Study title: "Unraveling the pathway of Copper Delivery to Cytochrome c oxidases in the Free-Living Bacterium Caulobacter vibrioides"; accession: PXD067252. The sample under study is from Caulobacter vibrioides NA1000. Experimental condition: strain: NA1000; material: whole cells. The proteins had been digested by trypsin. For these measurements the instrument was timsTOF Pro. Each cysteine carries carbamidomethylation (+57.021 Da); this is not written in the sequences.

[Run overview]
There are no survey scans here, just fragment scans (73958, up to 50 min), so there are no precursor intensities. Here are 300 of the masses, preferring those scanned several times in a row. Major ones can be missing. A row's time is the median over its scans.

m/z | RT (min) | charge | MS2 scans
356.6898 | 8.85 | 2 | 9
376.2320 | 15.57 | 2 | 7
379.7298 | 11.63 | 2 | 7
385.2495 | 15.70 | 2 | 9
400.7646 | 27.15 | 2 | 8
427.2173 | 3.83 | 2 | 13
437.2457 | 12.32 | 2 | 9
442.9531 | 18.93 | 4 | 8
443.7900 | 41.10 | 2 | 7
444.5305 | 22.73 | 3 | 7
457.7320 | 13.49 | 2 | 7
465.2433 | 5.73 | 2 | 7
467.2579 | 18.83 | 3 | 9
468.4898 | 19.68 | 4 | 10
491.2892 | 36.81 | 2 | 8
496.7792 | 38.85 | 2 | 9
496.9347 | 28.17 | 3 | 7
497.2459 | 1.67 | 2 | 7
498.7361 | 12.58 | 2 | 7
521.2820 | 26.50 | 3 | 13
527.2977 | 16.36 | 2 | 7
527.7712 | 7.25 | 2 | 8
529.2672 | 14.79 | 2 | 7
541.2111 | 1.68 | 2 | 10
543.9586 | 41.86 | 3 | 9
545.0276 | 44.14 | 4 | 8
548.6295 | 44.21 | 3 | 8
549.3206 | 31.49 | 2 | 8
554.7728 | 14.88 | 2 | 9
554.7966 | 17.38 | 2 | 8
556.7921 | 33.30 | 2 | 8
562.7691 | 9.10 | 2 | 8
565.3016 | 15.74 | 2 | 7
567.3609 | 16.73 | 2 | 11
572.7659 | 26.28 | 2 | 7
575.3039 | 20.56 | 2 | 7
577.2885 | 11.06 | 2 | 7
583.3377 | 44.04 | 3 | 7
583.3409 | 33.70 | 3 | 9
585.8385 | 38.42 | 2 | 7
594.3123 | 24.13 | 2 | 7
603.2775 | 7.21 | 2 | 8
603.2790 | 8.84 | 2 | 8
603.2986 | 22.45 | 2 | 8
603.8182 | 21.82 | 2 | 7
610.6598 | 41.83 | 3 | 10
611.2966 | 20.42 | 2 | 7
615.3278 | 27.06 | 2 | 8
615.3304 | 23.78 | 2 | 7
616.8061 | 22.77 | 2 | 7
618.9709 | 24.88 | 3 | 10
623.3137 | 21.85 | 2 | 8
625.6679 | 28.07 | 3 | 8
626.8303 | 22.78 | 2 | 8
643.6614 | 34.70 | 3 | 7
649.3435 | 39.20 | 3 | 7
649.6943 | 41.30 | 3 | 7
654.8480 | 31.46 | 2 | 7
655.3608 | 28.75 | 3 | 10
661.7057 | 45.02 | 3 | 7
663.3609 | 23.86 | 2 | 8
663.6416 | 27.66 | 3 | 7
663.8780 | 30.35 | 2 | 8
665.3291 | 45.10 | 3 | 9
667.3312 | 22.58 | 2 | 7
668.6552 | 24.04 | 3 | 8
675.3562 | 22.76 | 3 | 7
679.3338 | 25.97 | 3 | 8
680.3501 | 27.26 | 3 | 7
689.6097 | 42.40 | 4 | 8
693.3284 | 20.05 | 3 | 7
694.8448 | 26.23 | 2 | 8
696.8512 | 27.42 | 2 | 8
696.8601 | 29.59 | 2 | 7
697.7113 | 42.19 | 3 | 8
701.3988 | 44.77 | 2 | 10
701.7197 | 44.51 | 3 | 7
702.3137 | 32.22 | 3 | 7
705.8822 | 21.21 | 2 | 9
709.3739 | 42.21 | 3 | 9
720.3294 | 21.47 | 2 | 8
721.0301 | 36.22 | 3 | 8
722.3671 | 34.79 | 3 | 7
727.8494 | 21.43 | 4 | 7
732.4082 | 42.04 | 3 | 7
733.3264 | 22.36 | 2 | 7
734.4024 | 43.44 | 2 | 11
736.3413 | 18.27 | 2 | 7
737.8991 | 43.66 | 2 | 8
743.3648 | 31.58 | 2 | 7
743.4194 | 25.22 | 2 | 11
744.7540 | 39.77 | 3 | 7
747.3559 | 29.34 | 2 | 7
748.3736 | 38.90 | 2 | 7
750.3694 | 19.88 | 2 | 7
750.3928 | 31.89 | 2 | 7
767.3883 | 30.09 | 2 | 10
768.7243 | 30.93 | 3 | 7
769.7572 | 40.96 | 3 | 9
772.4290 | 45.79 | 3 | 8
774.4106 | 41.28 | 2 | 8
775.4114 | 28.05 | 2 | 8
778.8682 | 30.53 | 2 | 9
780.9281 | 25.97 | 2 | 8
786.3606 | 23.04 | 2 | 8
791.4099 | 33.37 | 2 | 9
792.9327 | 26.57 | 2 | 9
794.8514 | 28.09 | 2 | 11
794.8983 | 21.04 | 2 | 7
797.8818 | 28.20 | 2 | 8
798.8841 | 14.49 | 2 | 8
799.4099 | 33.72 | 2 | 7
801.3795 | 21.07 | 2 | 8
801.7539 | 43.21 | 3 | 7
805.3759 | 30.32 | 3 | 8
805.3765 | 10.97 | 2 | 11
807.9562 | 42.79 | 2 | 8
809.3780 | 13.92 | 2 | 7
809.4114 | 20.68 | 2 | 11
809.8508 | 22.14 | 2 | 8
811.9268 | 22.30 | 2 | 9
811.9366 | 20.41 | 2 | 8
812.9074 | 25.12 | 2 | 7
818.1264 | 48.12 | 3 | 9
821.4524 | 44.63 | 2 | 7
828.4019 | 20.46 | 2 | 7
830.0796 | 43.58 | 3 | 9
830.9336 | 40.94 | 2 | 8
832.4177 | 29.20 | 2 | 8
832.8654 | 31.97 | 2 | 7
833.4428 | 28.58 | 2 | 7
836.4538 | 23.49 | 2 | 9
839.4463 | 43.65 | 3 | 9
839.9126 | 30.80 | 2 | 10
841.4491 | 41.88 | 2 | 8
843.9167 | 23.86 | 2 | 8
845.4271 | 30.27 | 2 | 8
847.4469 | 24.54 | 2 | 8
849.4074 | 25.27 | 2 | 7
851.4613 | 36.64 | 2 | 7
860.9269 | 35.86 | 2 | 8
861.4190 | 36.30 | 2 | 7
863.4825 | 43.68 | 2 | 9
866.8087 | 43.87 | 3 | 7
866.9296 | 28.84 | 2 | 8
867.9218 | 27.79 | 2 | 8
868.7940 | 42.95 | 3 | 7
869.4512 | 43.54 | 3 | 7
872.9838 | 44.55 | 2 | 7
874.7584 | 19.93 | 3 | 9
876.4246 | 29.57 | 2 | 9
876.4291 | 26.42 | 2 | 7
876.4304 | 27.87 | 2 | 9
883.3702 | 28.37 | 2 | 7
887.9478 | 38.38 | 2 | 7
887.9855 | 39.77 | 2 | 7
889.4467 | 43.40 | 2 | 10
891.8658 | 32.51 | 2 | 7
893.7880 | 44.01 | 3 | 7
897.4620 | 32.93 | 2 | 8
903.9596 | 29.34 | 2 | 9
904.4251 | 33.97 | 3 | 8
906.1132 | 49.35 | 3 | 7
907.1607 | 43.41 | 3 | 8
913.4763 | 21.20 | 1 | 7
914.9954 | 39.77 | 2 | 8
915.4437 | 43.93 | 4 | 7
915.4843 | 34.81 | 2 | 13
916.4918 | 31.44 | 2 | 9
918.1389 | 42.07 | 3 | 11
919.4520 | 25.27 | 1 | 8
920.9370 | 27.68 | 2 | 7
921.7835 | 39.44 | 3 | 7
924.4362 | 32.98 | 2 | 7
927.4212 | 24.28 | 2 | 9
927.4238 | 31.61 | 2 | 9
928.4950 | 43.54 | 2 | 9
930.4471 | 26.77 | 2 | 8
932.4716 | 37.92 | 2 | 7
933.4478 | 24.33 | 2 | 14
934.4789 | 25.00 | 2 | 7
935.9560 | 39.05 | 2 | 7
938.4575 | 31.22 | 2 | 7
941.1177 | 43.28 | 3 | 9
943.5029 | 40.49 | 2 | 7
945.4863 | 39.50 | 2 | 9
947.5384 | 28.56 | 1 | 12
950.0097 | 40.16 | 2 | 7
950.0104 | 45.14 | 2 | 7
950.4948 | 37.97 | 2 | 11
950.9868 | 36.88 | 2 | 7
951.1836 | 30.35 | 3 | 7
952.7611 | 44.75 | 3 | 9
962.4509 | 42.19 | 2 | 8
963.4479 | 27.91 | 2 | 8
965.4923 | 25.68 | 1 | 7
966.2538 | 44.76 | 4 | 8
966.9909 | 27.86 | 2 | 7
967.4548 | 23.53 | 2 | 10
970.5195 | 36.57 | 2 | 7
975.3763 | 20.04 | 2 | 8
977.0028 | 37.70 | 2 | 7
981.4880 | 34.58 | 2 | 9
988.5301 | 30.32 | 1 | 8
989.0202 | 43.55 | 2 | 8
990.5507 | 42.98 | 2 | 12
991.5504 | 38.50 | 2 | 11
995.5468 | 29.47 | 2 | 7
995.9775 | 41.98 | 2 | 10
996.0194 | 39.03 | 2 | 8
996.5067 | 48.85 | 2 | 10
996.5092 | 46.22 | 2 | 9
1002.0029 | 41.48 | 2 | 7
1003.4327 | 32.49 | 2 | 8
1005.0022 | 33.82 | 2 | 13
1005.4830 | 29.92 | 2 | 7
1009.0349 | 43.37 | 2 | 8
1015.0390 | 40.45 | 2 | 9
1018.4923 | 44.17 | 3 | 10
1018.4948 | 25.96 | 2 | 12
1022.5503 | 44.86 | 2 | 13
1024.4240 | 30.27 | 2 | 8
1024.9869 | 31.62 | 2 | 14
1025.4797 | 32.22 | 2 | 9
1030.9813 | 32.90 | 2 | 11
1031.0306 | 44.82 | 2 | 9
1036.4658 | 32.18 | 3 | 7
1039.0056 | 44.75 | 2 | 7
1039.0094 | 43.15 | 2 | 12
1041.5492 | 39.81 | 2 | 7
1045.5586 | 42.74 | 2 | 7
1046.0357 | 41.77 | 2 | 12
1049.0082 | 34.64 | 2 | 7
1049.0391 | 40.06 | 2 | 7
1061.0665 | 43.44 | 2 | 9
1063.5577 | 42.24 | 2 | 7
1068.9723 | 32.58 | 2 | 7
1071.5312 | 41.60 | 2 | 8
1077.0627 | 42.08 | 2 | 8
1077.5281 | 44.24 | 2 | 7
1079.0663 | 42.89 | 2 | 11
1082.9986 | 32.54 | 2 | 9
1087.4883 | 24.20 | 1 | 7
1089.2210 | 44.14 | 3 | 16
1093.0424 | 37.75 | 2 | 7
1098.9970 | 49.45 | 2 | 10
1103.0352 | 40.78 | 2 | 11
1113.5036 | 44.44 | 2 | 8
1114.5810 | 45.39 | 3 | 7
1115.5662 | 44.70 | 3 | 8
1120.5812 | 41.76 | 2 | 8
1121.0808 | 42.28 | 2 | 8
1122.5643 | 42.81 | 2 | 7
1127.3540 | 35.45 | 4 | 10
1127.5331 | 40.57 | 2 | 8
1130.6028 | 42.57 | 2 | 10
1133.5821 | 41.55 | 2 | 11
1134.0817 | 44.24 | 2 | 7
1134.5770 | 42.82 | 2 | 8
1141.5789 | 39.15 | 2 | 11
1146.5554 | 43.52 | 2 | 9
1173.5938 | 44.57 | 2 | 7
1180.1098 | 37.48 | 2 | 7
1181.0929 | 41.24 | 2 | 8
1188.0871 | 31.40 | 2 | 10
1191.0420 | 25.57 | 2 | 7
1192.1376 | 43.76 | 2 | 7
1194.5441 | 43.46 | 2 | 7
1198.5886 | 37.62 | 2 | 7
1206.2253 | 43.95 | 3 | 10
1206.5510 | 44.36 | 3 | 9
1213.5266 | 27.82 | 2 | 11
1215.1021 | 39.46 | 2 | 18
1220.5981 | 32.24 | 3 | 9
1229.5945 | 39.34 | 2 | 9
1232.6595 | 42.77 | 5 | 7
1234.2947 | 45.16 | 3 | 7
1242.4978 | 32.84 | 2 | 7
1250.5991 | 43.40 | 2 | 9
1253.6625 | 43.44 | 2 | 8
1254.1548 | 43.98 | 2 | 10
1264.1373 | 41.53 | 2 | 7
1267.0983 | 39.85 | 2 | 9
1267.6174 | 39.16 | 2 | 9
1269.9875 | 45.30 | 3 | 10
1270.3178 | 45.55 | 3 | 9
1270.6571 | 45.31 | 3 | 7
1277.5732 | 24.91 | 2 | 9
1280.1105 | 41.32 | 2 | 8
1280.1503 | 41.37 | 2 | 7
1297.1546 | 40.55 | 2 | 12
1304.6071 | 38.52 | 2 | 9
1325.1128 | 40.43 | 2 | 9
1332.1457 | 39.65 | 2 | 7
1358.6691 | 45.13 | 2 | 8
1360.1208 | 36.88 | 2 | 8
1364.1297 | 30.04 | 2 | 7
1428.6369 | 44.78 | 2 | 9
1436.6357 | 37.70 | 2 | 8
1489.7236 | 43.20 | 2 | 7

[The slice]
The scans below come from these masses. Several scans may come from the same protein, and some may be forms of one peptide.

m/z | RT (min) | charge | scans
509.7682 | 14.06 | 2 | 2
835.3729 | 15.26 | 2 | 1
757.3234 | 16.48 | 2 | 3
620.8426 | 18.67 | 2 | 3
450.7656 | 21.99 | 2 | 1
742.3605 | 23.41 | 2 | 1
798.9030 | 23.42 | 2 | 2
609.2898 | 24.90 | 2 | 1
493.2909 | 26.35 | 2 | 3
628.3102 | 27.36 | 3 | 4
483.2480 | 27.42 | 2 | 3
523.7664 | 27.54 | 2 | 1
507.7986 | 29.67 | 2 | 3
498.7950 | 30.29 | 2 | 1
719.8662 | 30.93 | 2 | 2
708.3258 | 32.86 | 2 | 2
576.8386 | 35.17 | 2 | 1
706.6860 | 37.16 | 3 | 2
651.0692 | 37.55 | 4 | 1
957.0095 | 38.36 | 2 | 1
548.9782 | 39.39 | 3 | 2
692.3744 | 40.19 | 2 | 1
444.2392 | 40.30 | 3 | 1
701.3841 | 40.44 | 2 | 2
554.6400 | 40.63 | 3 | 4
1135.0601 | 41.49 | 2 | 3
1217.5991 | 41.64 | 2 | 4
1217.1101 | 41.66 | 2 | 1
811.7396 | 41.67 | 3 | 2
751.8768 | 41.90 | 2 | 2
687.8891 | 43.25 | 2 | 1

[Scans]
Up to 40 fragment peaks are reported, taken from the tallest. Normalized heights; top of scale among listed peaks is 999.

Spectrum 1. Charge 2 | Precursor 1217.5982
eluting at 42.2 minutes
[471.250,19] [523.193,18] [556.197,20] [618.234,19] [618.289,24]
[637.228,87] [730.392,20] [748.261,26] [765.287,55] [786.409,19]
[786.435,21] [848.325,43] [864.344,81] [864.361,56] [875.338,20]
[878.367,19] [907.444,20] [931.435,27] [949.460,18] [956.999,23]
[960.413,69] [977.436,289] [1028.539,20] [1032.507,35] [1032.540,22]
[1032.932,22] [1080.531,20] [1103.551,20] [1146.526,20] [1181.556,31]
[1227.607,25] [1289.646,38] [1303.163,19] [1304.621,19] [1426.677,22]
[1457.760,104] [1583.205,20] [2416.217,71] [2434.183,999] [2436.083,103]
Fragment ions: 1032.540 [y_12] | 1103.551 [y_13 +A] | 1289.646 [y_15 +SV] | 1457.760 [y_17 +PA] | 523.193 [b_4] | 637.228 [b_5 +N] | 765.287 [b_6 +Q] | 864.361 [b_7 +V] | 977.436 [b_8 +I] | 748.261 [b_6-NH3] | 960.413 [b_8-NH3] | 2434.183 [precursor]
Best candidate: MDFENQVIPASVAGGVGATLTN(+0.98)GGK - 0.65
Source protein: TonB-dependent receptor (CCNA_00138, A0A0H3C625), if the peptide is right

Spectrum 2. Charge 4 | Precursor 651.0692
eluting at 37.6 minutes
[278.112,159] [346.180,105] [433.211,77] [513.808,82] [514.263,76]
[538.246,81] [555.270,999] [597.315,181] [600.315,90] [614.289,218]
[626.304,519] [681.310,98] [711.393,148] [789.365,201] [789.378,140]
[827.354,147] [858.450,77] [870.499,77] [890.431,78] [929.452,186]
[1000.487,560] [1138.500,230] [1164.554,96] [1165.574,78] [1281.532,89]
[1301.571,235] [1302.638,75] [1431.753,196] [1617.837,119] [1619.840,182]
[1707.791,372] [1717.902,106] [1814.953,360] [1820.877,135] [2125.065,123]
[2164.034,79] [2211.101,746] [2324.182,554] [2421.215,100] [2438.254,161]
Fragment ions: 870.499 [y_10] | 513.808 [y_11++ +R] | 1717.902 [y_17] | 1814.953 [y_18 +P] | 2211.101 [y_22] | 2324.182 [y_23 +I] | 2438.254 [y_24 +N] | 278.112 [b_2 +YN] | 2421.215 [y_24-NH3]
Best candidate: YNISGDHPVWSGFDRPITGGLGAGK - 0.90
Source protein: TonB-dependent receptor (CCNA_01021, A0A0H3C6A4)

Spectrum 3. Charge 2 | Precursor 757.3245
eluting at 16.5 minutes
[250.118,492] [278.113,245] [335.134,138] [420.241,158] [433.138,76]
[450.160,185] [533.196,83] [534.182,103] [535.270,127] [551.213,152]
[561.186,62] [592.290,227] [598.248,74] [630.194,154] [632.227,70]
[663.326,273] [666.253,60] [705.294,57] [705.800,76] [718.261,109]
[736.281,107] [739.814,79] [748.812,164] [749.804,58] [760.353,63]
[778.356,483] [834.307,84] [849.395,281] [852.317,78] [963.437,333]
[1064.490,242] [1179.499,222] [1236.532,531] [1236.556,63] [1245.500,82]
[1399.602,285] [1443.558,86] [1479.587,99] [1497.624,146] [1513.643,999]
Fragment ions: 420.241 [y_4] | 535.270 [y_5 +D] | 592.290 [y_6 +G] | 663.326 [y_7 +A] | 778.356 [y_8 +D] | 849.395 [y_9 +A] | 963.437 [y_10 +N] | 1064.490 [y_11 +T] | 1179.499 [y_12 +D] | 1236.532 [y_13 +G] | 1399.602 [y_14 +Y] | 278.113 [b_2 +NY] | 335.134 [b_3 +G] | 450.160 [b_4 +D] | 551.213 [b_5 +T] | 736.281 [b_7 +NA] | 760.353 [y_8-H2O] | 433.138 [b_4-NH3] | 533.196 [b_5-H2O] | 534.182 [b_5-NH3] | 250.118 [a_2] | 748.812 [precursor-NH3++] | 1513.643 [precursor]
Best candidate: NYGDTNADAGDSVSK - 0.99
Source protein: TonB-dependent receptor (CCNA_01021, A0A0H3C6A4)

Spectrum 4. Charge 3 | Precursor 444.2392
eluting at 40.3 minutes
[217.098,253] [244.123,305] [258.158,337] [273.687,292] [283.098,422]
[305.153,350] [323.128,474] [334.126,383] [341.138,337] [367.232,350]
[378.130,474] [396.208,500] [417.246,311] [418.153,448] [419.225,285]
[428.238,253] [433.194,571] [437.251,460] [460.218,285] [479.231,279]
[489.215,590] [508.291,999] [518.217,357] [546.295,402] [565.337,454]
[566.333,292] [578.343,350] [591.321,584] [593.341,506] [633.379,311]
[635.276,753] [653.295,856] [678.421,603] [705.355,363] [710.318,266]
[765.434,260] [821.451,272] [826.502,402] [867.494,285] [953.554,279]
Fragment ions: 565.337 [y_5] | 678.421 [y_6 +L] | 378.130 [b_3 +FDD] | 653.295 [b_5 +KF] | 635.276 [b_5-H2O]
Best candidate: FDDKFLGFITK - 0.90
Source protein: TonB-dependent receptor (CCNA_01021, A0A0H3C6A4)

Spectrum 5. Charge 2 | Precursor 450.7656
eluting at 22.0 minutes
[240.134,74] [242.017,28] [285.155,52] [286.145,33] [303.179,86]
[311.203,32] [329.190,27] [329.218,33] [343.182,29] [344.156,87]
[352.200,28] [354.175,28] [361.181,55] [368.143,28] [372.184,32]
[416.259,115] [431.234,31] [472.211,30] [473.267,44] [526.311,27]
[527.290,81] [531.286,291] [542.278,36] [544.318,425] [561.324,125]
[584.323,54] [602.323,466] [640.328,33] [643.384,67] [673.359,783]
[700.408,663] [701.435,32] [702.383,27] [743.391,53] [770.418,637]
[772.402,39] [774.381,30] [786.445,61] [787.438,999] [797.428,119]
Fragment ions: 303.179 [y_2 +QR] | 416.259 [y_3 +I] | 544.318 [y_4 +Q] | 643.384 [y_5 +V] | 700.408 [y_6 +G] | 787.438 [y_7 +S] | 526.311 [y_4-H2O] | 527.290 [y_4-NH3] | 770.418 [y_7-NH3] | 240.134 [b_3-H2O] | 285.155 [internal GVQ] | 372.184 [internal SGVQ]
Best candidate: ISGVQIQR - 0.99
Source protein: TonB-dependent receptor (CCNA_01021, A0A0H3C6A4)
Probable second peptide in the scan: MPAAGLADR [z=2] - 361.181 [y_3] | 531.286 [y_5] | 602.323 [y_6] | 673.359 [y_7]

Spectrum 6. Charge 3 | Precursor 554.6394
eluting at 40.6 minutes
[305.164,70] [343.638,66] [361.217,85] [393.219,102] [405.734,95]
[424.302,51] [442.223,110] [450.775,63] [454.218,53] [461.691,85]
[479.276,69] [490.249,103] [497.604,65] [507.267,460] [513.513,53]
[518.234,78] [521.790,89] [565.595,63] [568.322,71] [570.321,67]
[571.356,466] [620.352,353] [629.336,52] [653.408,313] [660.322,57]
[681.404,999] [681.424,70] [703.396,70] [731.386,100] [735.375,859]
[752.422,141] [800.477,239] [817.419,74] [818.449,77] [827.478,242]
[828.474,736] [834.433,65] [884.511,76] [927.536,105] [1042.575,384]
Fragment ions: 393.219 [y_3 +AFR] | 507.267 [y_4 +N] | 620.352 [y_5 +I] | 735.375 [y_6 +D] | 834.433 [y_7 +V] | 752.422 [y_13++] | 568.322 [b_6] | 681.404 [b_7 +L] | 828.474 [b_8 +F] | 927.536 [b_9 +V] | 1042.575 [b_10 +D] | 521.790 [b_10++] | 305.164 [y_2-NH3] | 490.249 [y_4-NH3] | 817.419 [y_7-NH3] | 405.734 [b_8-H2O++] | 653.408 [a_7] | 800.477 [a_8]
Best candidate: SAVRPGLFVDINAFR - 0.99
Source protein: TonB-dependent receptor (CCNA_00138, A0A0H3C625)
Probable second peptide in the scan: GKAEALTFLCPLVSR [z=3] - 361.217 [y_3] | 570.321 [b_6] | 571.356 [y_5] | 731.386 [y_6]

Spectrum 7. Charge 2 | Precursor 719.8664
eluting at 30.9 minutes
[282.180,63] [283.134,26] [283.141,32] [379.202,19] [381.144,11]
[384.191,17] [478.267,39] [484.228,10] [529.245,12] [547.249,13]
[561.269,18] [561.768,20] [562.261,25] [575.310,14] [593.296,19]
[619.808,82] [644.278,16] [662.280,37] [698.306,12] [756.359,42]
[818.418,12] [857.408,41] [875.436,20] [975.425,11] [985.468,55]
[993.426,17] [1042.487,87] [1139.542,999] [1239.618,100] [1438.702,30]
Fragment ions: 379.202 [y_3 +TMK] | 478.267 [y_4 +V] | 593.296 [y_5 +D] | 756.359 [y_6 +Y] | 857.408 [y_7 +T] | 985.468 [y_8 +Q] | 1042.487 [y_9 +G] | 1139.542 [y_10 +P] | 619.808 [y_11++ +V] | 484.228 [y_8-H2O++] | 561.269 [y_10-H2O++] | 282.180 [b_3-H2O] | 283.141 [internal PGQ] | 547.249 [internal PGQTY] | 662.280 [internal PGQTYD] | 561.768 [y_10-H2O++ 13C]
Best candidate: VTVPGQTYDVTMK - 0.99
Source protein: TonB-dependent receptor (CCNA_01021, A0A0H3C6A4)

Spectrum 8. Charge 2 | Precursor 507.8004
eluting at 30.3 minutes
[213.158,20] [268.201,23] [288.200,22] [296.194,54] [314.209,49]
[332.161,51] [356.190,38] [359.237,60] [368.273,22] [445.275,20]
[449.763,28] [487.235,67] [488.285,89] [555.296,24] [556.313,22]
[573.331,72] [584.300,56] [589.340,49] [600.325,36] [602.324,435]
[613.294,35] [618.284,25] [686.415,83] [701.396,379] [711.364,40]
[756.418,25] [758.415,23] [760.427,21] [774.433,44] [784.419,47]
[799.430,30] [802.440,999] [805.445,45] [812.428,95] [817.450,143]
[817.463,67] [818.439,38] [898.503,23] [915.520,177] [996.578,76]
Fragment ions: 288.200 [y_2 +LR] | 359.237 [y_3 +A] | 488.285 [y_4 +E] | 602.324 [y_5 +N] | 701.396 [y_6 +V] | 802.440 [y_7 +T] | 915.520 [y_8 +L] | 213.158 [b_2 +VL] | 314.209 [b_3 +T] | 784.419 [y_7-H2O] | 898.503 [y_8-NH3] | 296.194 [b_3-H2O]
Best candidate: VLTVNEALR - 0.99
Source protein: TonB-dependent receptor (CCNA_00138, A0A0H3C625)

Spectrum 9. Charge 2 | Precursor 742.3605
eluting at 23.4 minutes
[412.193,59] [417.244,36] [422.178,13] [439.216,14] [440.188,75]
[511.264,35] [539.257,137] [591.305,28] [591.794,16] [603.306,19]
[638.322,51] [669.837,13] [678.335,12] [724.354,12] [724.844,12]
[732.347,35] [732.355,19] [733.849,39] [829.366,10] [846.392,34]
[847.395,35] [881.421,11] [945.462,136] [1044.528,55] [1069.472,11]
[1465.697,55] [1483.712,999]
Fragment ions: 417.244 [y_3 +LER] | 603.306 [y_5 +AD] | 732.355 [y_6 +E] | 846.392 [y_7 +N] | 945.462 [y_8 +V] | 1044.528 [y_9 +V] | 591.305 [y_10++ +H] | 678.335 [y_12++ +SS] | 440.188 [b_5] | 539.257 [b_6 +V] | 638.322 [b_7 +V] | 881.421 [b_9 +NE] | 829.366 [y_7-NH3] | 422.178 [b_5-H2O] | 412.193 [a_5] | 511.264 [a_6] | 733.849 [precursor-NH3++] | 1483.712 [precursor] | 847.395 [y_7 13C]
Best candidate: AGSSHVVNEADLER - 0.99
Source protein: TonB-dependent receptor (CCNA_00138, A0A0H3C625)

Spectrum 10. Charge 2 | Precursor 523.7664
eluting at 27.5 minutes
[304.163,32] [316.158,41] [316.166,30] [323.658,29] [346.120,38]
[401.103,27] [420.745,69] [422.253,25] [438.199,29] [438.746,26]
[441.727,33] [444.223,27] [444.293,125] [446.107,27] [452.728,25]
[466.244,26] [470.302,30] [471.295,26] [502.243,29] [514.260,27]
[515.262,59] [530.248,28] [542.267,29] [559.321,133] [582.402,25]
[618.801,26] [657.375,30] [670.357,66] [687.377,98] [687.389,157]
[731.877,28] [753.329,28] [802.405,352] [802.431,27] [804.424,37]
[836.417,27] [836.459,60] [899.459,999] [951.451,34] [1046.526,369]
Fragment ions: 444.293 [y_4] | 559.321 [y_5 +D] | 687.377 [y_6 +Q] | 802.405 [y_7 +D] | 899.459 [y_8 +P] | 670.357 [y_6-NH3] | 1046.526 [precursor]
Best candidate: FPDQDGVIR - 0.99
Source protein: TonB-dependent receptor (CCNA_01021, A0A0H3C6A4)

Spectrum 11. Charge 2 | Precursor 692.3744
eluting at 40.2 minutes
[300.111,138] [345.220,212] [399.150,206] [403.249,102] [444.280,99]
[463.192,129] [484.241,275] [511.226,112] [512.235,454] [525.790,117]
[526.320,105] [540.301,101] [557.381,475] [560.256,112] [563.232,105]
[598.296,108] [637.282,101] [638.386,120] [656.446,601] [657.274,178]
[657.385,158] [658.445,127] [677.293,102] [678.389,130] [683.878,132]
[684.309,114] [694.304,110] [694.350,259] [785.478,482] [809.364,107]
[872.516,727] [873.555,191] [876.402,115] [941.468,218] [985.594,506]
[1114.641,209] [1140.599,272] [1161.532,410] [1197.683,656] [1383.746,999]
Fragment ions: 345.220 [y_3 +LGR] | 557.381 [y_5 +LV] | 656.446 [y_6 +V] | 785.478 [y_7 +E] | 872.516 [y_8 +S] | 985.594 [y_9 +I] | 1114.641 [y_10 +E] | 1197.683 [y_11 +T(-18.01)] | 399.150 [b_4] | 512.235 [b_5 +I] | 809.364 [b_8-H2O] | 484.241 [a_5] | 683.878 [precursor-NH3++] | 1383.746 [precursor]
Best candidate: ADT(-18.01)EISEVLVLGR - 0.85
Source protein: TonB-dependent receptor (CCNA_00138, A0A0H3C625)

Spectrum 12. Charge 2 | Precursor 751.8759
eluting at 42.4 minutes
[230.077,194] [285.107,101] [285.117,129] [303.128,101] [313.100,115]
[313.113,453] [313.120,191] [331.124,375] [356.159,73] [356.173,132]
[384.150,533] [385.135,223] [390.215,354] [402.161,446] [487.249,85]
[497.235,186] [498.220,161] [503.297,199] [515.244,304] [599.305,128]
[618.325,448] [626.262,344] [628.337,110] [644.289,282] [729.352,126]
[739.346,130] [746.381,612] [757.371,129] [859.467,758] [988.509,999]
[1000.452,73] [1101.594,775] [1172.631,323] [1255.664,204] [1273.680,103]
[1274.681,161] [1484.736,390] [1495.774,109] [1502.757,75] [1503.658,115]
Fragment ions: 390.215 [y_3 +WGK] | 503.297 [y_4 +L] | 618.325 [y_5 +D] | 746.381 [y_6 +Q] | 859.467 [y_7 +I] | 988.509 [y_8 +E] | 1101.594 [y_9 +L] | 1172.631 [y_10 +A] | 1273.680 [y_11 +T] | 230.077 [b_2 +DN] | 331.124 [b_3 +T] | 402.161 [b_4 +A] | 515.244 [b_5 +L] | 644.289 [b_6 +E] | 757.371 [b_7 +I] | 1000.452 [b_9 +QD] | 729.352 [y_6-NH3] | 1255.664 [y_11-H2O] | 628.337 [y_11-H2O++] | 313.113 [b_3-H2O] | 384.150 [b_4-H2O] | 385.135 [b_4-NH3] | 497.235 [b_5-H2O] | 498.220 [b_5-NH3] | 303.128 [a_3] | 487.249 [a_5] | 1274.681 [y_11 13C]
Best candidate: DNTALEIQDLWGK - 0.99
Source protein: TonB-dependent receptor (CCNA_00138, A0A0H3C625)

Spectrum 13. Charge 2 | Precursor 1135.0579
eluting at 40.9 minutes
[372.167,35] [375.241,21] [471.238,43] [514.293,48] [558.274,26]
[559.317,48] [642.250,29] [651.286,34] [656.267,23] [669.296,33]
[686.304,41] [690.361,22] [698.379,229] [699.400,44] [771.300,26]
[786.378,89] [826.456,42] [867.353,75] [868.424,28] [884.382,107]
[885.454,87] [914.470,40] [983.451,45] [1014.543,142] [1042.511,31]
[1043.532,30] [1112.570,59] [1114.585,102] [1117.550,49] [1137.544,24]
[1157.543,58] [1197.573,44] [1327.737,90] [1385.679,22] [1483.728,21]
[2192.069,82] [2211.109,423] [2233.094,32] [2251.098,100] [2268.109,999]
Fragment ions: 514.293 [y_4] | 698.379 [y_6 +PS] | 826.456 [y_8 +GA] | 1042.511 [y_10 +ES] | 1157.543 [y_11 +D] | 1483.728 [y_14 +VNL] | 372.167 [b_3 +GWQ] | 471.238 [b_4 +V] | 558.274 [b_5 +S] | 786.378 [b_7 +EV] | 885.454 [b_8 +V] | 1112.570 [b_10 +NL] | 669.296 [b_6-H2O] | 868.424 [b_8-NH3]
Best candidate: GWQVSEVVNLDESGAPSPLER - 0.99
Source protein: Cold shock protein cspD (cspD, A0A0H3C7D5)

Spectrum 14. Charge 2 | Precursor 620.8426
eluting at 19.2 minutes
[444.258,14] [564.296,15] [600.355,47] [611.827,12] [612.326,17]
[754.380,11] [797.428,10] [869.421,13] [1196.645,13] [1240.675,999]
Fragment ions: 444.258 [y_4] | 600.355 [y_5 +R] | 564.296 [y_10++] | 797.428 [b_7] | 869.421 [y_8-NH3] | 611.827 [precursor-H2O++] | 612.326 [precursor-NH3++] | 1240.675 [precursor]
Best candidate: LQLNGDRPTAR - 0.90
Source protein: TonB-dependent receptor (CCNA_00138, A0A0H3C625)

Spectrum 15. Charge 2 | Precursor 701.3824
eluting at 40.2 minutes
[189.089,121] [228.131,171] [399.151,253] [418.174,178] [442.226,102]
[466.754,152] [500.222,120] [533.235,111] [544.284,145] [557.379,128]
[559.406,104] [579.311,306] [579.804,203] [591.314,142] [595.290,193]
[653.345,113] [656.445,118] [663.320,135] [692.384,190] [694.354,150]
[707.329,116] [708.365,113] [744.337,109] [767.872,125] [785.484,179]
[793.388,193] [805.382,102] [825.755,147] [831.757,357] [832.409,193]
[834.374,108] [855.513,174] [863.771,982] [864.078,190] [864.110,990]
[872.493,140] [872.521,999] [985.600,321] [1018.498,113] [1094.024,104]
Compared with scan 11, this peptide measures about 18.02 Da heavier. Recurring here: that scan's y_5, y_6, y_7, y_8 and y_9.
Fragment ions: 557.379 [y_5] | 656.445 [y_6 +V] | 785.484 [y_7 +E] | 872.521 [y_8 +S] | 985.600 [y_9 +I] | 399.151 [b_4-H2O] | 692.384 [precursor-H2O++]
Best candidate: ADTEISEVLVLGR - 0.90
Source protein: TonB-dependent receptor (CCNA_00138, A0A0H3C625)

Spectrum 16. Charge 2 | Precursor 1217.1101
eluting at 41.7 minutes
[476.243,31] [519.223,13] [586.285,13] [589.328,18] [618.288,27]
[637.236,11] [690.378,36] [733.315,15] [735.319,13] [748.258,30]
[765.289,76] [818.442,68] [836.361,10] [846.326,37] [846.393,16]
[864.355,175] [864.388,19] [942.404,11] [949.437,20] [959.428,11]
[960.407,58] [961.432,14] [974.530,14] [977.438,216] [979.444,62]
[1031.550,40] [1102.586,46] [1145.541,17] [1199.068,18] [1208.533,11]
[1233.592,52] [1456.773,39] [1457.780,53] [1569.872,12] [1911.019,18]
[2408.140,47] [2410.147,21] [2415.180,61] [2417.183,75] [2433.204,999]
Fragment ions: 476.243 [y_5] | 589.328 [y_6 +L] | 690.378 [y_7 +T] | 818.442 [y_9 +GA] | 974.530 [y_11 +GV] | 1031.550 [y_12 +G] | 1102.586 [y_13 +A] | 1456.773 [y_17] | 1569.872 [y_18 +I] | 1911.019 [y_21 +NQV] | 637.236 [b_5] | 765.289 [b_6 +Q] | 864.355 [b_7 +V] | 977.438 [b_8 +I] | 1145.541 [b_10 +PA] | 748.258 [b_6-NH3] | 959.428 [b_8-H2O] | 960.407 [b_8-NH3] | 836.361 [a_7] | 2433.204 [precursor] | 519.223 [internal FENQ] | 1457.780 [y_17 13C]
Best candidate: MDFENQVIPASVAGGVGATLTNGGK - 0.99
Source protein: TonB-dependent receptor (CCNA_00138, A0A0H3C625)

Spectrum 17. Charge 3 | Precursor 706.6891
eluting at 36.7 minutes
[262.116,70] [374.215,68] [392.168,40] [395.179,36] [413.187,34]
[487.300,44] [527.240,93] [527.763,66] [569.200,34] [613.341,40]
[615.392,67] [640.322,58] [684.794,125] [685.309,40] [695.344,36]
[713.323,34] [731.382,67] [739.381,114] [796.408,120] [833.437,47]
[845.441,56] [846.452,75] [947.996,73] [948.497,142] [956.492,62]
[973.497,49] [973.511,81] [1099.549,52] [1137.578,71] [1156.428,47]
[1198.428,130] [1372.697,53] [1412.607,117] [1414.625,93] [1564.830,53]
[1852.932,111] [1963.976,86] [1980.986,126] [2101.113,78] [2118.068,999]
Fragment ions: 374.215 [y_3 +QAR] | 487.300 [y_4 +L] | 615.392 [y_5 +K] | 845.441 [y_7 +DD] | 973.511 [y_8 +Q] | 1852.932 [y_15] | 1980.986 [y_16 +Q] | 413.187 [b_3 +HQF] | 527.240 [b_4 +N] | 640.322 [b_5 +L] | 739.381 [b_6 +V] | 796.408 [b_7 +G] | 956.492 [y_8-NH3] | 1963.976 [y_16-NH3] | 395.179 [b_3-H2O]
Best candidate: HQFNLVGWYQDDKLQAR - 0.99
Source protein: TonB-dependent receptor (CCNA_01021, A0A0H3C6A4)

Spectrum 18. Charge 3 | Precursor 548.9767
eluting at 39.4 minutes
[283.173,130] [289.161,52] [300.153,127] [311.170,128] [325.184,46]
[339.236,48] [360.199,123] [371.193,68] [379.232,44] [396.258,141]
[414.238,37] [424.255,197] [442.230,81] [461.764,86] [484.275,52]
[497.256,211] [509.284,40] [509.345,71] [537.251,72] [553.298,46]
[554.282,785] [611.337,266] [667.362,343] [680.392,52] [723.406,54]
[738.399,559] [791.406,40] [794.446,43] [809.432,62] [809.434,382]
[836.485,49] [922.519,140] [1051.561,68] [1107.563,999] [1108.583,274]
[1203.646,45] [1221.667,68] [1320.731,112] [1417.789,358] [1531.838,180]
Fragment ions: 289.161 [y_2 +NR] | 360.199 [y_3 +A] | 497.256 [y_4 +H] | 554.282 [y_5 +G] | 667.362 [y_6 +I] | 738.399 [y_7 +A] | 809.434 [y_8 +A] | 922.519 [y_9 +L] | 461.764 [y_9++] | 1051.561 [y_10 +E] | 1108.583 [y_11 +G] | 1221.667 [y_12 +L] | 611.337 [y_12++] | 1320.731 [y_13 +V] | 1417.789 [y_14 +P] | 1531.838 [y_16 +GG] | 325.184 [b_4] | 424.255 [b_5 +V] | 723.406 [b_8 +LGE] | 836.485 [b_9 +L] | 537.251 [y_5-NH3] | 1203.646 [y_12-H2O] | 396.258 [a_5] | 300.153 [internal LGE] | 311.170 [internal GGPV] | 371.193 [internal GELA]
Best candidate: IGGPVLGELAAIGHANR - 0.99
Source protein: TonB-dependent receptor (CCNA_00138, A0A0H3C625)

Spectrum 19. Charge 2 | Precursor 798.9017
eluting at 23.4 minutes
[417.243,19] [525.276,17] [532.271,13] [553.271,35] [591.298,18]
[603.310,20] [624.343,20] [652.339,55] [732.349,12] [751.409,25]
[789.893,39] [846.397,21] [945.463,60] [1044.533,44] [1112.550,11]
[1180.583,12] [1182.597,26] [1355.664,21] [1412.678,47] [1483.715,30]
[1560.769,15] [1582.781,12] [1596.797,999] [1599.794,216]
Relative to scan 9, this peptide measures about 113.08 Da heavier. Shared peaks include scan 9's y_3, y_5, y_6, y_7, y_8, y_9 and y_10++. Shifted by that mass: scan 9's b_5 to 553.271 (b_6 here), b_6 to 652.339 (b_7 here), b_7 to 751.409 (b_8 here).
Fragment ions: 417.243 [y_3 +LER] | 532.271 [y_4 +D] | 603.310 [y_5 +A] | 732.349 [y_6 +E] | 846.397 [y_7 +N] | 945.463 [y_8 +V] | 1044.533 [y_9 +V] | 591.298 [y_10++ +H] | 1355.664 [y_12 +SS] | 1412.678 [y_13 +G] | 1483.715 [y_14 +A] | 553.271 [b_6] | 652.339 [b_7 +V] | 751.409 [b_8 +V] | 525.276 [a_6] | 624.343 [a_7] | 789.893 [precursor-H2O++] | 1596.797 [precursor]
Best candidate: IAGSSHVVNEADLER - 0.99
Source protein: TonB-dependent receptor (CCNA_00138, A0A0H3C625)

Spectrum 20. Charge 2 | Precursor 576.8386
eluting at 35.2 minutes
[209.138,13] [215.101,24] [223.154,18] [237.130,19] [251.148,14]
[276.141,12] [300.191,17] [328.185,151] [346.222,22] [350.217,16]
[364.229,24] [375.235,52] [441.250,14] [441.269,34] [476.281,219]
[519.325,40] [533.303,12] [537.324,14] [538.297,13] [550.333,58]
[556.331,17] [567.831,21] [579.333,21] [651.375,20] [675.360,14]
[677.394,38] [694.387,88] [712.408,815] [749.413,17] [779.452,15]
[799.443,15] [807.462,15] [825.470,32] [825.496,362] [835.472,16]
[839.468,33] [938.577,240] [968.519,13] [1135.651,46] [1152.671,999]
Fragment ions: 375.235 [y_3 +SLR] | 476.281 [y_4 +T] | 712.408 [y_6 +HV] | 825.496 [y_7 +L] | 938.577 [y_8 +L] | 519.325 [y_9++ +V] | 215.101 [b_2 +DV] | 328.185 [b_3 +L] | 441.269 [b_4 +L] | 677.394 [b_6 +HV] | 300.191 [a_3] | 567.831 [precursor-H2O++] | 1152.671 [precursor] | 223.154 [internal LH-CO] | 251.148 [internal LH] | 350.217 [internal LHV]
Best candidate: DVLLHVTSLR - 0.99
Source protein: Cold shock protein cspD (cspD, A0A0H3C7D5)

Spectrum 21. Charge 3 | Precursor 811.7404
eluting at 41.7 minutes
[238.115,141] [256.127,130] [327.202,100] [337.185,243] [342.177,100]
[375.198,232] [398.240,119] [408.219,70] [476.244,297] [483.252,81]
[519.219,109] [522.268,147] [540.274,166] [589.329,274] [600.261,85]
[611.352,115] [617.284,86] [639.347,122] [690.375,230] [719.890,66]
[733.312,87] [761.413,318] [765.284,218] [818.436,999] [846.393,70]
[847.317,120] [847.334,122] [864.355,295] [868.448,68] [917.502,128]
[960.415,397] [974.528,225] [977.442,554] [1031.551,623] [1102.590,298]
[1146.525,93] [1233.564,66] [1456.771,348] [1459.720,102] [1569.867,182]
Same neutral mass as scan 16, at another charge and at about the same time. Shared peaks include that scan's y_6, y_7, y_9, y_11, y_12, y_13, y_17 and y_18.
Fragment ions: 375.198 [y_4] | 476.244 [y_5 +T] | 589.329 [y_6 +L] | 690.375 [y_7 +T] | 761.413 [y_8 +A] | 818.436 [y_9 +G] | 917.502 [y_10 +V] | 974.528 [y_11 +G] | 1031.551 [y_12 +G] | 1102.590 [y_13 +A] | 1456.771 [y_17] | 1569.867 [y_18 +I] | 765.284 [b_6] | 864.355 [b_7 +V] | 977.442 [b_8 +I] | 719.890 [y_17-H2O++] | 847.334 [b_7-NH3] | 960.415 [b_8-NH3] | 256.127 [internal PAS] | 342.177 [internal NQV] | 483.252 [internal PASVAG] | 519.219 [internal FENQ]
Best candidate: MDFENQVIPASVAGGVGATLTNGGK - 0.99
Source protein: TonB-dependent receptor (CCNA_00138, A0A0H3C625)

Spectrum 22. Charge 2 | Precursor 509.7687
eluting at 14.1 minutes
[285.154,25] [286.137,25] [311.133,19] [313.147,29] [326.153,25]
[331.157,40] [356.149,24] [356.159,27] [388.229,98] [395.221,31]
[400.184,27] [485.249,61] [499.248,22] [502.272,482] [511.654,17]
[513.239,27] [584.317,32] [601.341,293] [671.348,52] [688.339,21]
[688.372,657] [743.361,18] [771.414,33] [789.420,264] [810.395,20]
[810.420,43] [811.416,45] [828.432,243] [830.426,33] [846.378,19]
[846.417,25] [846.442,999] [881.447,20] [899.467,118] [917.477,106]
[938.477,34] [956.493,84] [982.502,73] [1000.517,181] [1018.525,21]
Fragment ions: 388.229 [y_4] | 502.272 [y_5 +N] | 601.341 [y_6 +V] | 688.372 [y_7 +S] | 789.420 [y_8 +T] | 846.442 [y_9 +G] | 917.477 [y_10 +A] | 331.157 [b_4] | 485.249 [y_5-NH3] | 584.317 [y_6-NH3] | 671.348 [y_7-NH3] | 771.414 [y_8-H2O] | 828.432 [y_9-H2O] | 899.467 [y_10-H2O] | 313.147 [b_4-H2O] | 400.184 [b_5-H2O] | 499.248 [b_6-H2O] | 1018.525 [precursor]
Best candidate: TAGTSVNGGVR - 0.99
Source protein: TonB-dependent receptor (CCNA_00138, A0A0H3C625)

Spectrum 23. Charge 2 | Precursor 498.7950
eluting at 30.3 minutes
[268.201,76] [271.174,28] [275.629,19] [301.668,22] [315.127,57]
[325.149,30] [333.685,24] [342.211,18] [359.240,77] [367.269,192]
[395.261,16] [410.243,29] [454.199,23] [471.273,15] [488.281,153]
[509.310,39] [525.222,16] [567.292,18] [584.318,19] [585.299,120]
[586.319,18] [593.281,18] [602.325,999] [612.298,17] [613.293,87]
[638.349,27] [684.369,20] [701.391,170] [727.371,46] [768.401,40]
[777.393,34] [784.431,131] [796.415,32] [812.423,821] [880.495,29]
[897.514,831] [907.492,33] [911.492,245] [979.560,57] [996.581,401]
Compared with scan 8, the neutral mass is about 18.01 Da lighter. Shared peaks include scan 8's y_3, y_4, y_5 and y_6. Moved by the same mass: that scan's y_7 to 784.431, y_8 to 897.514.
Fragment ions: 359.240 [y_3 +ALR] | 488.281 [y_4 +E] | 602.325 [y_5 +N] | 301.668 [y_5++] | 701.391 [y_6 +V] | 784.431 [y_7 +T(-18.01)] | 897.514 [y_8 +L] | 395.261 [b_4] | 509.310 [b_5 +N] | 638.349 [b_6 +E] | 271.174 [y_2-NH3] | 342.211 [y_3-NH3] | 584.318 [y_5-H2O] | 585.299 [y_5-NH3] | 684.369 [y_6-NH3] | 880.495 [y_8-NH3] | 268.201 [a_3] | 367.269 [a_4] | 996.581 [precursor] | 315.127 [internal NEA]
Best candidate: VLT(-18.01)VNEALR - 0.90
Source protein: TonB-dependent receptor (CCNA_00138, A0A0H3C625)

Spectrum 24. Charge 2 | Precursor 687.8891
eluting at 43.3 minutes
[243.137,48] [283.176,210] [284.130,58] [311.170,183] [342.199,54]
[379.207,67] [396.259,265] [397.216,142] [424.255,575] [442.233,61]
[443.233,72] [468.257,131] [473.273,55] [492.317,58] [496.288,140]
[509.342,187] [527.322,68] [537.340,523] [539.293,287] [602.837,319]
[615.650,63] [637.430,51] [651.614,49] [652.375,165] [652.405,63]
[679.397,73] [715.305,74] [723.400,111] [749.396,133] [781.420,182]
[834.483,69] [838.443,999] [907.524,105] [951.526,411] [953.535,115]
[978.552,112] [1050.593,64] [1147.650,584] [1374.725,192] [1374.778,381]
Against scan 18, the neutral mass is about 270.14 Da lighter. Shared peaks include scan 18's b_5 and b_8. Moved by the same mass: that scan's y_6 to 397.216 (y_4 here), y_7 to 468.257 (y_5 here), y_8 to 539.293 (y_6 here), y_9 to 652.375 (y_7 here), y_10 to 781.420 (y_8 here).
Fragment ions: 397.216 [y_4] | 468.257 [y_5 +A] | 539.293 [y_6 +A] | 652.375 [y_7 +L] | 781.420 [y_8 +E] | 838.443 [y_9 +G] | 951.526 [y_10 +L] | 1050.593 [y_11 +V] | 1147.650 [y_12 +P] | 602.837 [y_13++ +G] | 424.255 [b_5] | 537.340 [b_6 +L] | 723.400 [b_8 +GE] | 907.524 [b_10 +LA] | 978.552 [b_11 +A] | 379.207 [y_4-H2O] | 396.259 [a_5] | 509.342 [a_6] | 1374.778 [precursor] | 311.170 [internal GGPV]
Best candidate: IGGPVLGELAAIGHA - 0.99
Source protein: TonB-dependent receptor (CCNA_00138, A0A0H3C625)

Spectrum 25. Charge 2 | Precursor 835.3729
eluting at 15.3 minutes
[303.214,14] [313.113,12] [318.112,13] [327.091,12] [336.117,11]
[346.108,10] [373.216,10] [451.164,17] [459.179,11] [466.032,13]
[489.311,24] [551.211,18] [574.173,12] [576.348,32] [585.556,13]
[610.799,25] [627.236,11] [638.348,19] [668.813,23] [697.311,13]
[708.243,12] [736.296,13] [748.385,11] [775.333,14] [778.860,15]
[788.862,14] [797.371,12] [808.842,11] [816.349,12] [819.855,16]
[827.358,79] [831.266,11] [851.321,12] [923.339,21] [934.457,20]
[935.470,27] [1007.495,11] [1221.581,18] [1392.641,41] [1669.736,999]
Against scan 3, the neutral mass is about 156.10 Da heavier. Shared peaks include scan 3's b_5 and b_7. Shifted by that mass: scan 3's y_4 to 576.348 (y_5 here), y_6 to 748.385 (y_7 here), y_8 to 934.457 (y_9 here), y_13 to 1392.641 (y_14 here).
Fragment ions: 303.214 [y_2 +KR] | 489.311 [y_4 +VS] | 576.348 [y_5 +S] | 748.385 [y_7 +GD] | 934.457 [y_9 +DA] | 610.799 [y_12++ +TNA] | 1392.641 [y_14 +GD] | 551.211 [b_5] | 736.296 [b_7 +NA] | 851.321 [b_8 +D] | 373.216 [y_3-NH3] | 318.112 [b_3-NH3] | 1669.736 [precursor]
Best candidate: NYGDTNADAGDSVSKR - 0.90
Source protein: TonB-dependent receptor (CCNA_01021, A0A0H3C6A4)

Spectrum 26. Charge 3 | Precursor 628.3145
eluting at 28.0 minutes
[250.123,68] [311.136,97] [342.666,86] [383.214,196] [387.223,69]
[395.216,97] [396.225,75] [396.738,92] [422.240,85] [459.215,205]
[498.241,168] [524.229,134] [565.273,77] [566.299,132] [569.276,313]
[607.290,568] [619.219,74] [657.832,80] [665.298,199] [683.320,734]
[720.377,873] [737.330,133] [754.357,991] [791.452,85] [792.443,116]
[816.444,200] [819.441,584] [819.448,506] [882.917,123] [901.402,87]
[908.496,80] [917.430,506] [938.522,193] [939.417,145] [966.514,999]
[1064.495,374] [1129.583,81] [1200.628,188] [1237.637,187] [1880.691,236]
Fragment ions: 383.214 [y_3 +AHR] | 498.241 [y_4 +D] | 569.276 [y_5 +A] | 683.320 [y_6 +N] | 754.357 [y_7 +A] | 917.430 [y_8 +Y] | 459.215 [y_8++] | 1064.495 [y_9 +F] | 395.216 [b_3 +THR] | 607.290 [b_5 +PD] | 720.377 [b_6 +I] | 819.448 [b_7 +V] | 966.514 [b_8 +F] | 1129.583 [b_9 +Y] | 1200.628 [b_10 +A] | 657.832 [b_11++ +N] | 737.330 [y_7-NH3] | 524.229 [y_9-NH3++] | 882.917 [y_15-NH3++] | 791.452 [a_7] | 938.522 [a_8]
Best candidate: THRPDIVFYANADAHR - 0.65; else THRPDLVFYANADAHR - 0.30
The sequence fits with Ile and with Leu.
Source protein: Lysophospholipid acyltransferase (CCNA_03647, A0A0H3CCR3)

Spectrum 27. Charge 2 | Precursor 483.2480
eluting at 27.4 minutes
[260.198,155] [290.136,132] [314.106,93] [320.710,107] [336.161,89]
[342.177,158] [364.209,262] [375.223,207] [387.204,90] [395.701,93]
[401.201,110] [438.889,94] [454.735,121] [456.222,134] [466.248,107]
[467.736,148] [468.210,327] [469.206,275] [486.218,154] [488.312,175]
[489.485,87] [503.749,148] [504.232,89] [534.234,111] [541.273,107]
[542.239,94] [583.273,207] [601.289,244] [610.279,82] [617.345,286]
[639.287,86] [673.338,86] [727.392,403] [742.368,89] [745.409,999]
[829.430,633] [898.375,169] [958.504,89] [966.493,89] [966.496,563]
Fragment ions: 260.198 [y_2 +LK] | 375.223 [y_3 +D] | 488.312 [y_4 +L] | 617.345 [y_5 +E] | 745.409 [y_6 +Q] | 454.735 [y_7++ +Y] | 727.392 [y_6-H2O] | 364.209 [y_6-H2O++] | 486.218 [internal QELD]
Best candidate: GYQELDLK - 0.99
Source protein: TonB-dependent receptor (CCNA_00138, A0A0H3C625)

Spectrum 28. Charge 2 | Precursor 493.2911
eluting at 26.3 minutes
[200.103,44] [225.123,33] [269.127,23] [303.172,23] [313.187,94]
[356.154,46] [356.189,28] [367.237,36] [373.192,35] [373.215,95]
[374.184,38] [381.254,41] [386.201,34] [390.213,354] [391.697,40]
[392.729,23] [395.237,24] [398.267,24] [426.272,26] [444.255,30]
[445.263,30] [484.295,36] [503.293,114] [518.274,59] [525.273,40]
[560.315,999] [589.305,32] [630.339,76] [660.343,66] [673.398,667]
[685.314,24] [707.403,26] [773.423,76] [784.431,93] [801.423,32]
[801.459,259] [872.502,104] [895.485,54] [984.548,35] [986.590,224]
Fragment ions: 390.213 [y_3 +SQR] | 503.293 [y_4 +L] | 560.315 [y_5 +G] | 673.398 [y_6 +I] | 801.459 [y_7 +Q] | 872.502 [y_8 +A] | 313.187 [b_3 +LAQ] | 426.272 [b_4 +I] | 784.431 [y_7-NH3] | 200.103 [internal AQ] | 386.201 [internal GLSQ]
Best candidate: LAQIGLSQR - 0.99
Source protein: TonB-dependent receptor (CCNA_00138, A0A0H3C625)

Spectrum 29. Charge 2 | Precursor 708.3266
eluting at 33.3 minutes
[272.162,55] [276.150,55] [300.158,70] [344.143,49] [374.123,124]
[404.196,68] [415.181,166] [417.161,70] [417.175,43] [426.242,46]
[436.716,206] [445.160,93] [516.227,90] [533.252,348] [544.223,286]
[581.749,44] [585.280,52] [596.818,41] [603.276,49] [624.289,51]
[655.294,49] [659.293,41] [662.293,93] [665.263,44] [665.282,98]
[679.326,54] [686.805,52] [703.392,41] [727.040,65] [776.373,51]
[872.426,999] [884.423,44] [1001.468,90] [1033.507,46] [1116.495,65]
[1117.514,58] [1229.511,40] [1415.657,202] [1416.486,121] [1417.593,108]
Fragment ions: 533.252 [y_4] | 662.293 [y_5 +E] | 872.426 [y_7 +PL] | 436.716 [y_7++] | 1001.468 [y_8 +E] | 1116.495 [y_9 +D] | 300.158 [b_3 +VAE] | 415.181 [b_4 +D] | 544.223 [b_5 +E] | 516.227 [y_4-NH3] | 272.162 [a_3]
Best candidate: VAEDEPLEGWDR - 0.90
Source protein: Glyoxalase family protein (CCNA_03057, A0A0H3CDT9)

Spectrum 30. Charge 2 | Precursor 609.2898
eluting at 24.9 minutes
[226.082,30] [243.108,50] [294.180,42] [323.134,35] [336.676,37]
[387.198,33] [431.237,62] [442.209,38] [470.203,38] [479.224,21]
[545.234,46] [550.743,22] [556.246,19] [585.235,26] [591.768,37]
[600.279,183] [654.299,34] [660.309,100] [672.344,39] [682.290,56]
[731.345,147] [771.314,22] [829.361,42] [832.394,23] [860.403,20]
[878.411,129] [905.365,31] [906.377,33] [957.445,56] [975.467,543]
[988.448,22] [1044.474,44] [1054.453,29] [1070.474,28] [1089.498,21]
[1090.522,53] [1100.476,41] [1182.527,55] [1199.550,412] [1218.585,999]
Fragment ions: 294.180 [y_2 +FK] | 431.237 [y_3 +H] | 660.309 [y_5 +ND] | 731.345 [y_6 +A] | 878.411 [y_7 +F] | 975.467 [y_8 +P] | 1089.498 [y_9 +N] | 243.108 [b_2 +QN] | 860.403 [y_7-H2O] | 957.445 [y_8-H2O] | 479.224 [y_8-H2O++] | 226.082 [b_2-NH3] | 323.134 [b_3-NH3] | 470.203 [b_4-NH3] | 654.299 [b_6-H2O] | 906.377 [b_8-H2O] | 600.279 [precursor-H2O++] | 545.234 [internal PFAND] | 682.290 [internal PFANDH]
Best candidate: QNPFANDHFK - 0.99
Source protein: TonB-dependent receptor (CCNA_00138, A0A0H3C625)

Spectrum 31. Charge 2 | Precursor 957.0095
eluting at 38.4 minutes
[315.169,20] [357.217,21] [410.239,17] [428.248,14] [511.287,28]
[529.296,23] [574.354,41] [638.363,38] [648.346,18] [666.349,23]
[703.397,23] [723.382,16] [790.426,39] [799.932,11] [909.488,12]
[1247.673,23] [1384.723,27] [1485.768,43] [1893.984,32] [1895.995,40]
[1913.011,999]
Fragment ions: 574.354 [y_5] | 703.397 [y_6 +E] | 790.426 [y_7 +S] | 1247.673 [y_11] | 1384.723 [y_12 +H] | 1485.768 [y_13 +T] | 799.932 [y_14++ +I] | 315.169 [b_4] | 428.248 [b_5 +I] | 529.296 [b_6 +T] | 666.349 [b_7 +H] | 723.382 [b_8 +G] | 357.217 [y_3-NH3] | 410.239 [b_5-H2O] | 511.287 [b_6-H2O] | 648.346 [b_7-H2O] | 638.363 [a_7] | 1913.011 [precursor]
Best candidate: ATAAITHGWTLSESLNLK - 0.90
Source protein: TonB-dependent receptor (CCNA_00138, A0A0H3C625)

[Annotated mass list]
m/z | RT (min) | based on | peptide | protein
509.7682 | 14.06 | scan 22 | TAGTSVNGGVR | TonB-dependent receptor (A0A0H3C625)
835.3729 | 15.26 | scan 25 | NYGDTNADAGDSVSKR | TonB-dependent receptor (A0A0H3C6A4)
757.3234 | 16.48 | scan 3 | NYGDTNADAGDSVSK | TonB-dependent receptor (A0A0H3C6A4)
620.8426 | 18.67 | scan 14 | LQLNGDRPTAR | TonB-dependent receptor (A0A0H3C625)
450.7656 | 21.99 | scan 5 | ISGVQIQR | TonB-dependent receptor (A0A0H3C6A4)
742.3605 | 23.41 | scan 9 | AGSSHVVNEADLER | TonB-dependent receptor (A0A0H3C625)
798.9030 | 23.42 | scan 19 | IAGSSHVVNEADLER | TonB-dependent receptor (A0A0H3C625)
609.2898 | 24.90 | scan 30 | QNPFANDHFK | TonB-dependent receptor (A0A0H3C625)
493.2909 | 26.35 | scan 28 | LAQIGLSQR | TonB-dependent receptor (A0A0H3C625)
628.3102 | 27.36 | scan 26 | THRPDIVFYANADAHR (I or L uncertain) | Lysophospholipid acyltransferase (A0A0H3CCR3)
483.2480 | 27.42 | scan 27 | GYQELDLK | TonB-dependent receptor (A0A0H3C625)
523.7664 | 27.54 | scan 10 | FPDQDGVIR | TonB-dependent receptor (A0A0H3C6A4)
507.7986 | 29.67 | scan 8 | VLTVNEALR | TonB-dependent receptor (A0A0H3C625)
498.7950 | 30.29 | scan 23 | VLT(-18.01)VNEALR | TonB-dependent receptor (A0A0H3C625)
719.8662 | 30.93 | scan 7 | VTVPGQTYDVTMK | TonB-dependent receptor (A0A0H3C6A4)
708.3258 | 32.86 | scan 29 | VAEDEPLEGWDR | Glyoxalase family protein (A0A0H3CDT9)
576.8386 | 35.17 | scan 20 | DVLLHVTSLR | cspD
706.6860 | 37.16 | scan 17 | HQFNLVGWYQDDKLQAR | TonB-dependent receptor (A0A0H3C6A4)
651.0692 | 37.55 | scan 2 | YNISGDHPVWSGFDRPITGGLGAGK | TonB-dependent receptor (A0A0H3C6A4)
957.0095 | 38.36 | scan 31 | ATAAITHGWTLSESLNLK | TonB-dependent receptor (A0A0H3C625)
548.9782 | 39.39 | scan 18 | IGGPVLGELAAIGHANR | TonB-dependent receptor (A0A0H3C625)
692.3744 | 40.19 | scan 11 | ADT(-18.01)EISEVLVLGR | TonB-dependent receptor (A0A0H3C625)
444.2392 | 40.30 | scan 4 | FDDKFLGFITK | TonB-dependent receptor (A0A0H3C6A4)
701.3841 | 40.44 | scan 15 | ADTEISEVLVLGR | TonB-dependent receptor (A0A0H3C625)
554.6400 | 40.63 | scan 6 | SAVRPGLFVDINAFR | TonB-dependent receptor (A0A0H3C625)
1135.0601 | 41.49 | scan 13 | GWQVSEVVNLDESGAPSPLER | cspD
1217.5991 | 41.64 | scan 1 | MDFENQVIPASVAGGVGATLTN(+0.98)GGK (uncertain) | TonB-dependent receptor (A0A0H3C625), if the peptide is right
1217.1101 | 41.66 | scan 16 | MDFENQVIPASVAGGVGATLTNGGK | TonB-dependent receptor (A0A0H3C625)
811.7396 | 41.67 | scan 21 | MDFENQVIPASVAGGVGATLTNGGK | TonB-dependent receptor (A0A0H3C625)
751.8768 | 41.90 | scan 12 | DNTALEIQDLWGK | TonB-dependent receptor (A0A0H3C625)
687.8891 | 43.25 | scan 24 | IGGPVLGELAAIGHA | TonB-dependent receptor (A0A0H3C625)

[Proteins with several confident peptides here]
- Scans 2, 3, 4, 5, 7, 10, 17 and 25: 8 peptides of TonB-dependent receptor (CCNA_01021, A0A0H3C6A4). These scans cover residues 91-98, 466-490, 530-540, 673-685, 725-740, 853-861 and 932-948 of its 1037 residues.
- Scans 6, 8, 9, 11, 12, 14, 15, 16, 18, 19, 21, 22, 23, 24, 27, 28, 30 and 31: 15 peptides of TonB-dependent receptor (CCNA_00138, A0A0H3C625). These scans cover residues 42-54, 61-75, 78-86, 192-216, 224-236, 276-285, 289-306, 392-413, 523-562 and 721-729 of its 730 residues. Scan 1 may belong here too.
- Scans 13 and 20: 2 peptides of Cold shock protein cspD (cspD, A0A0H3C7D5). These scans cover residues 46-55 and 78-98 of its 196 residues.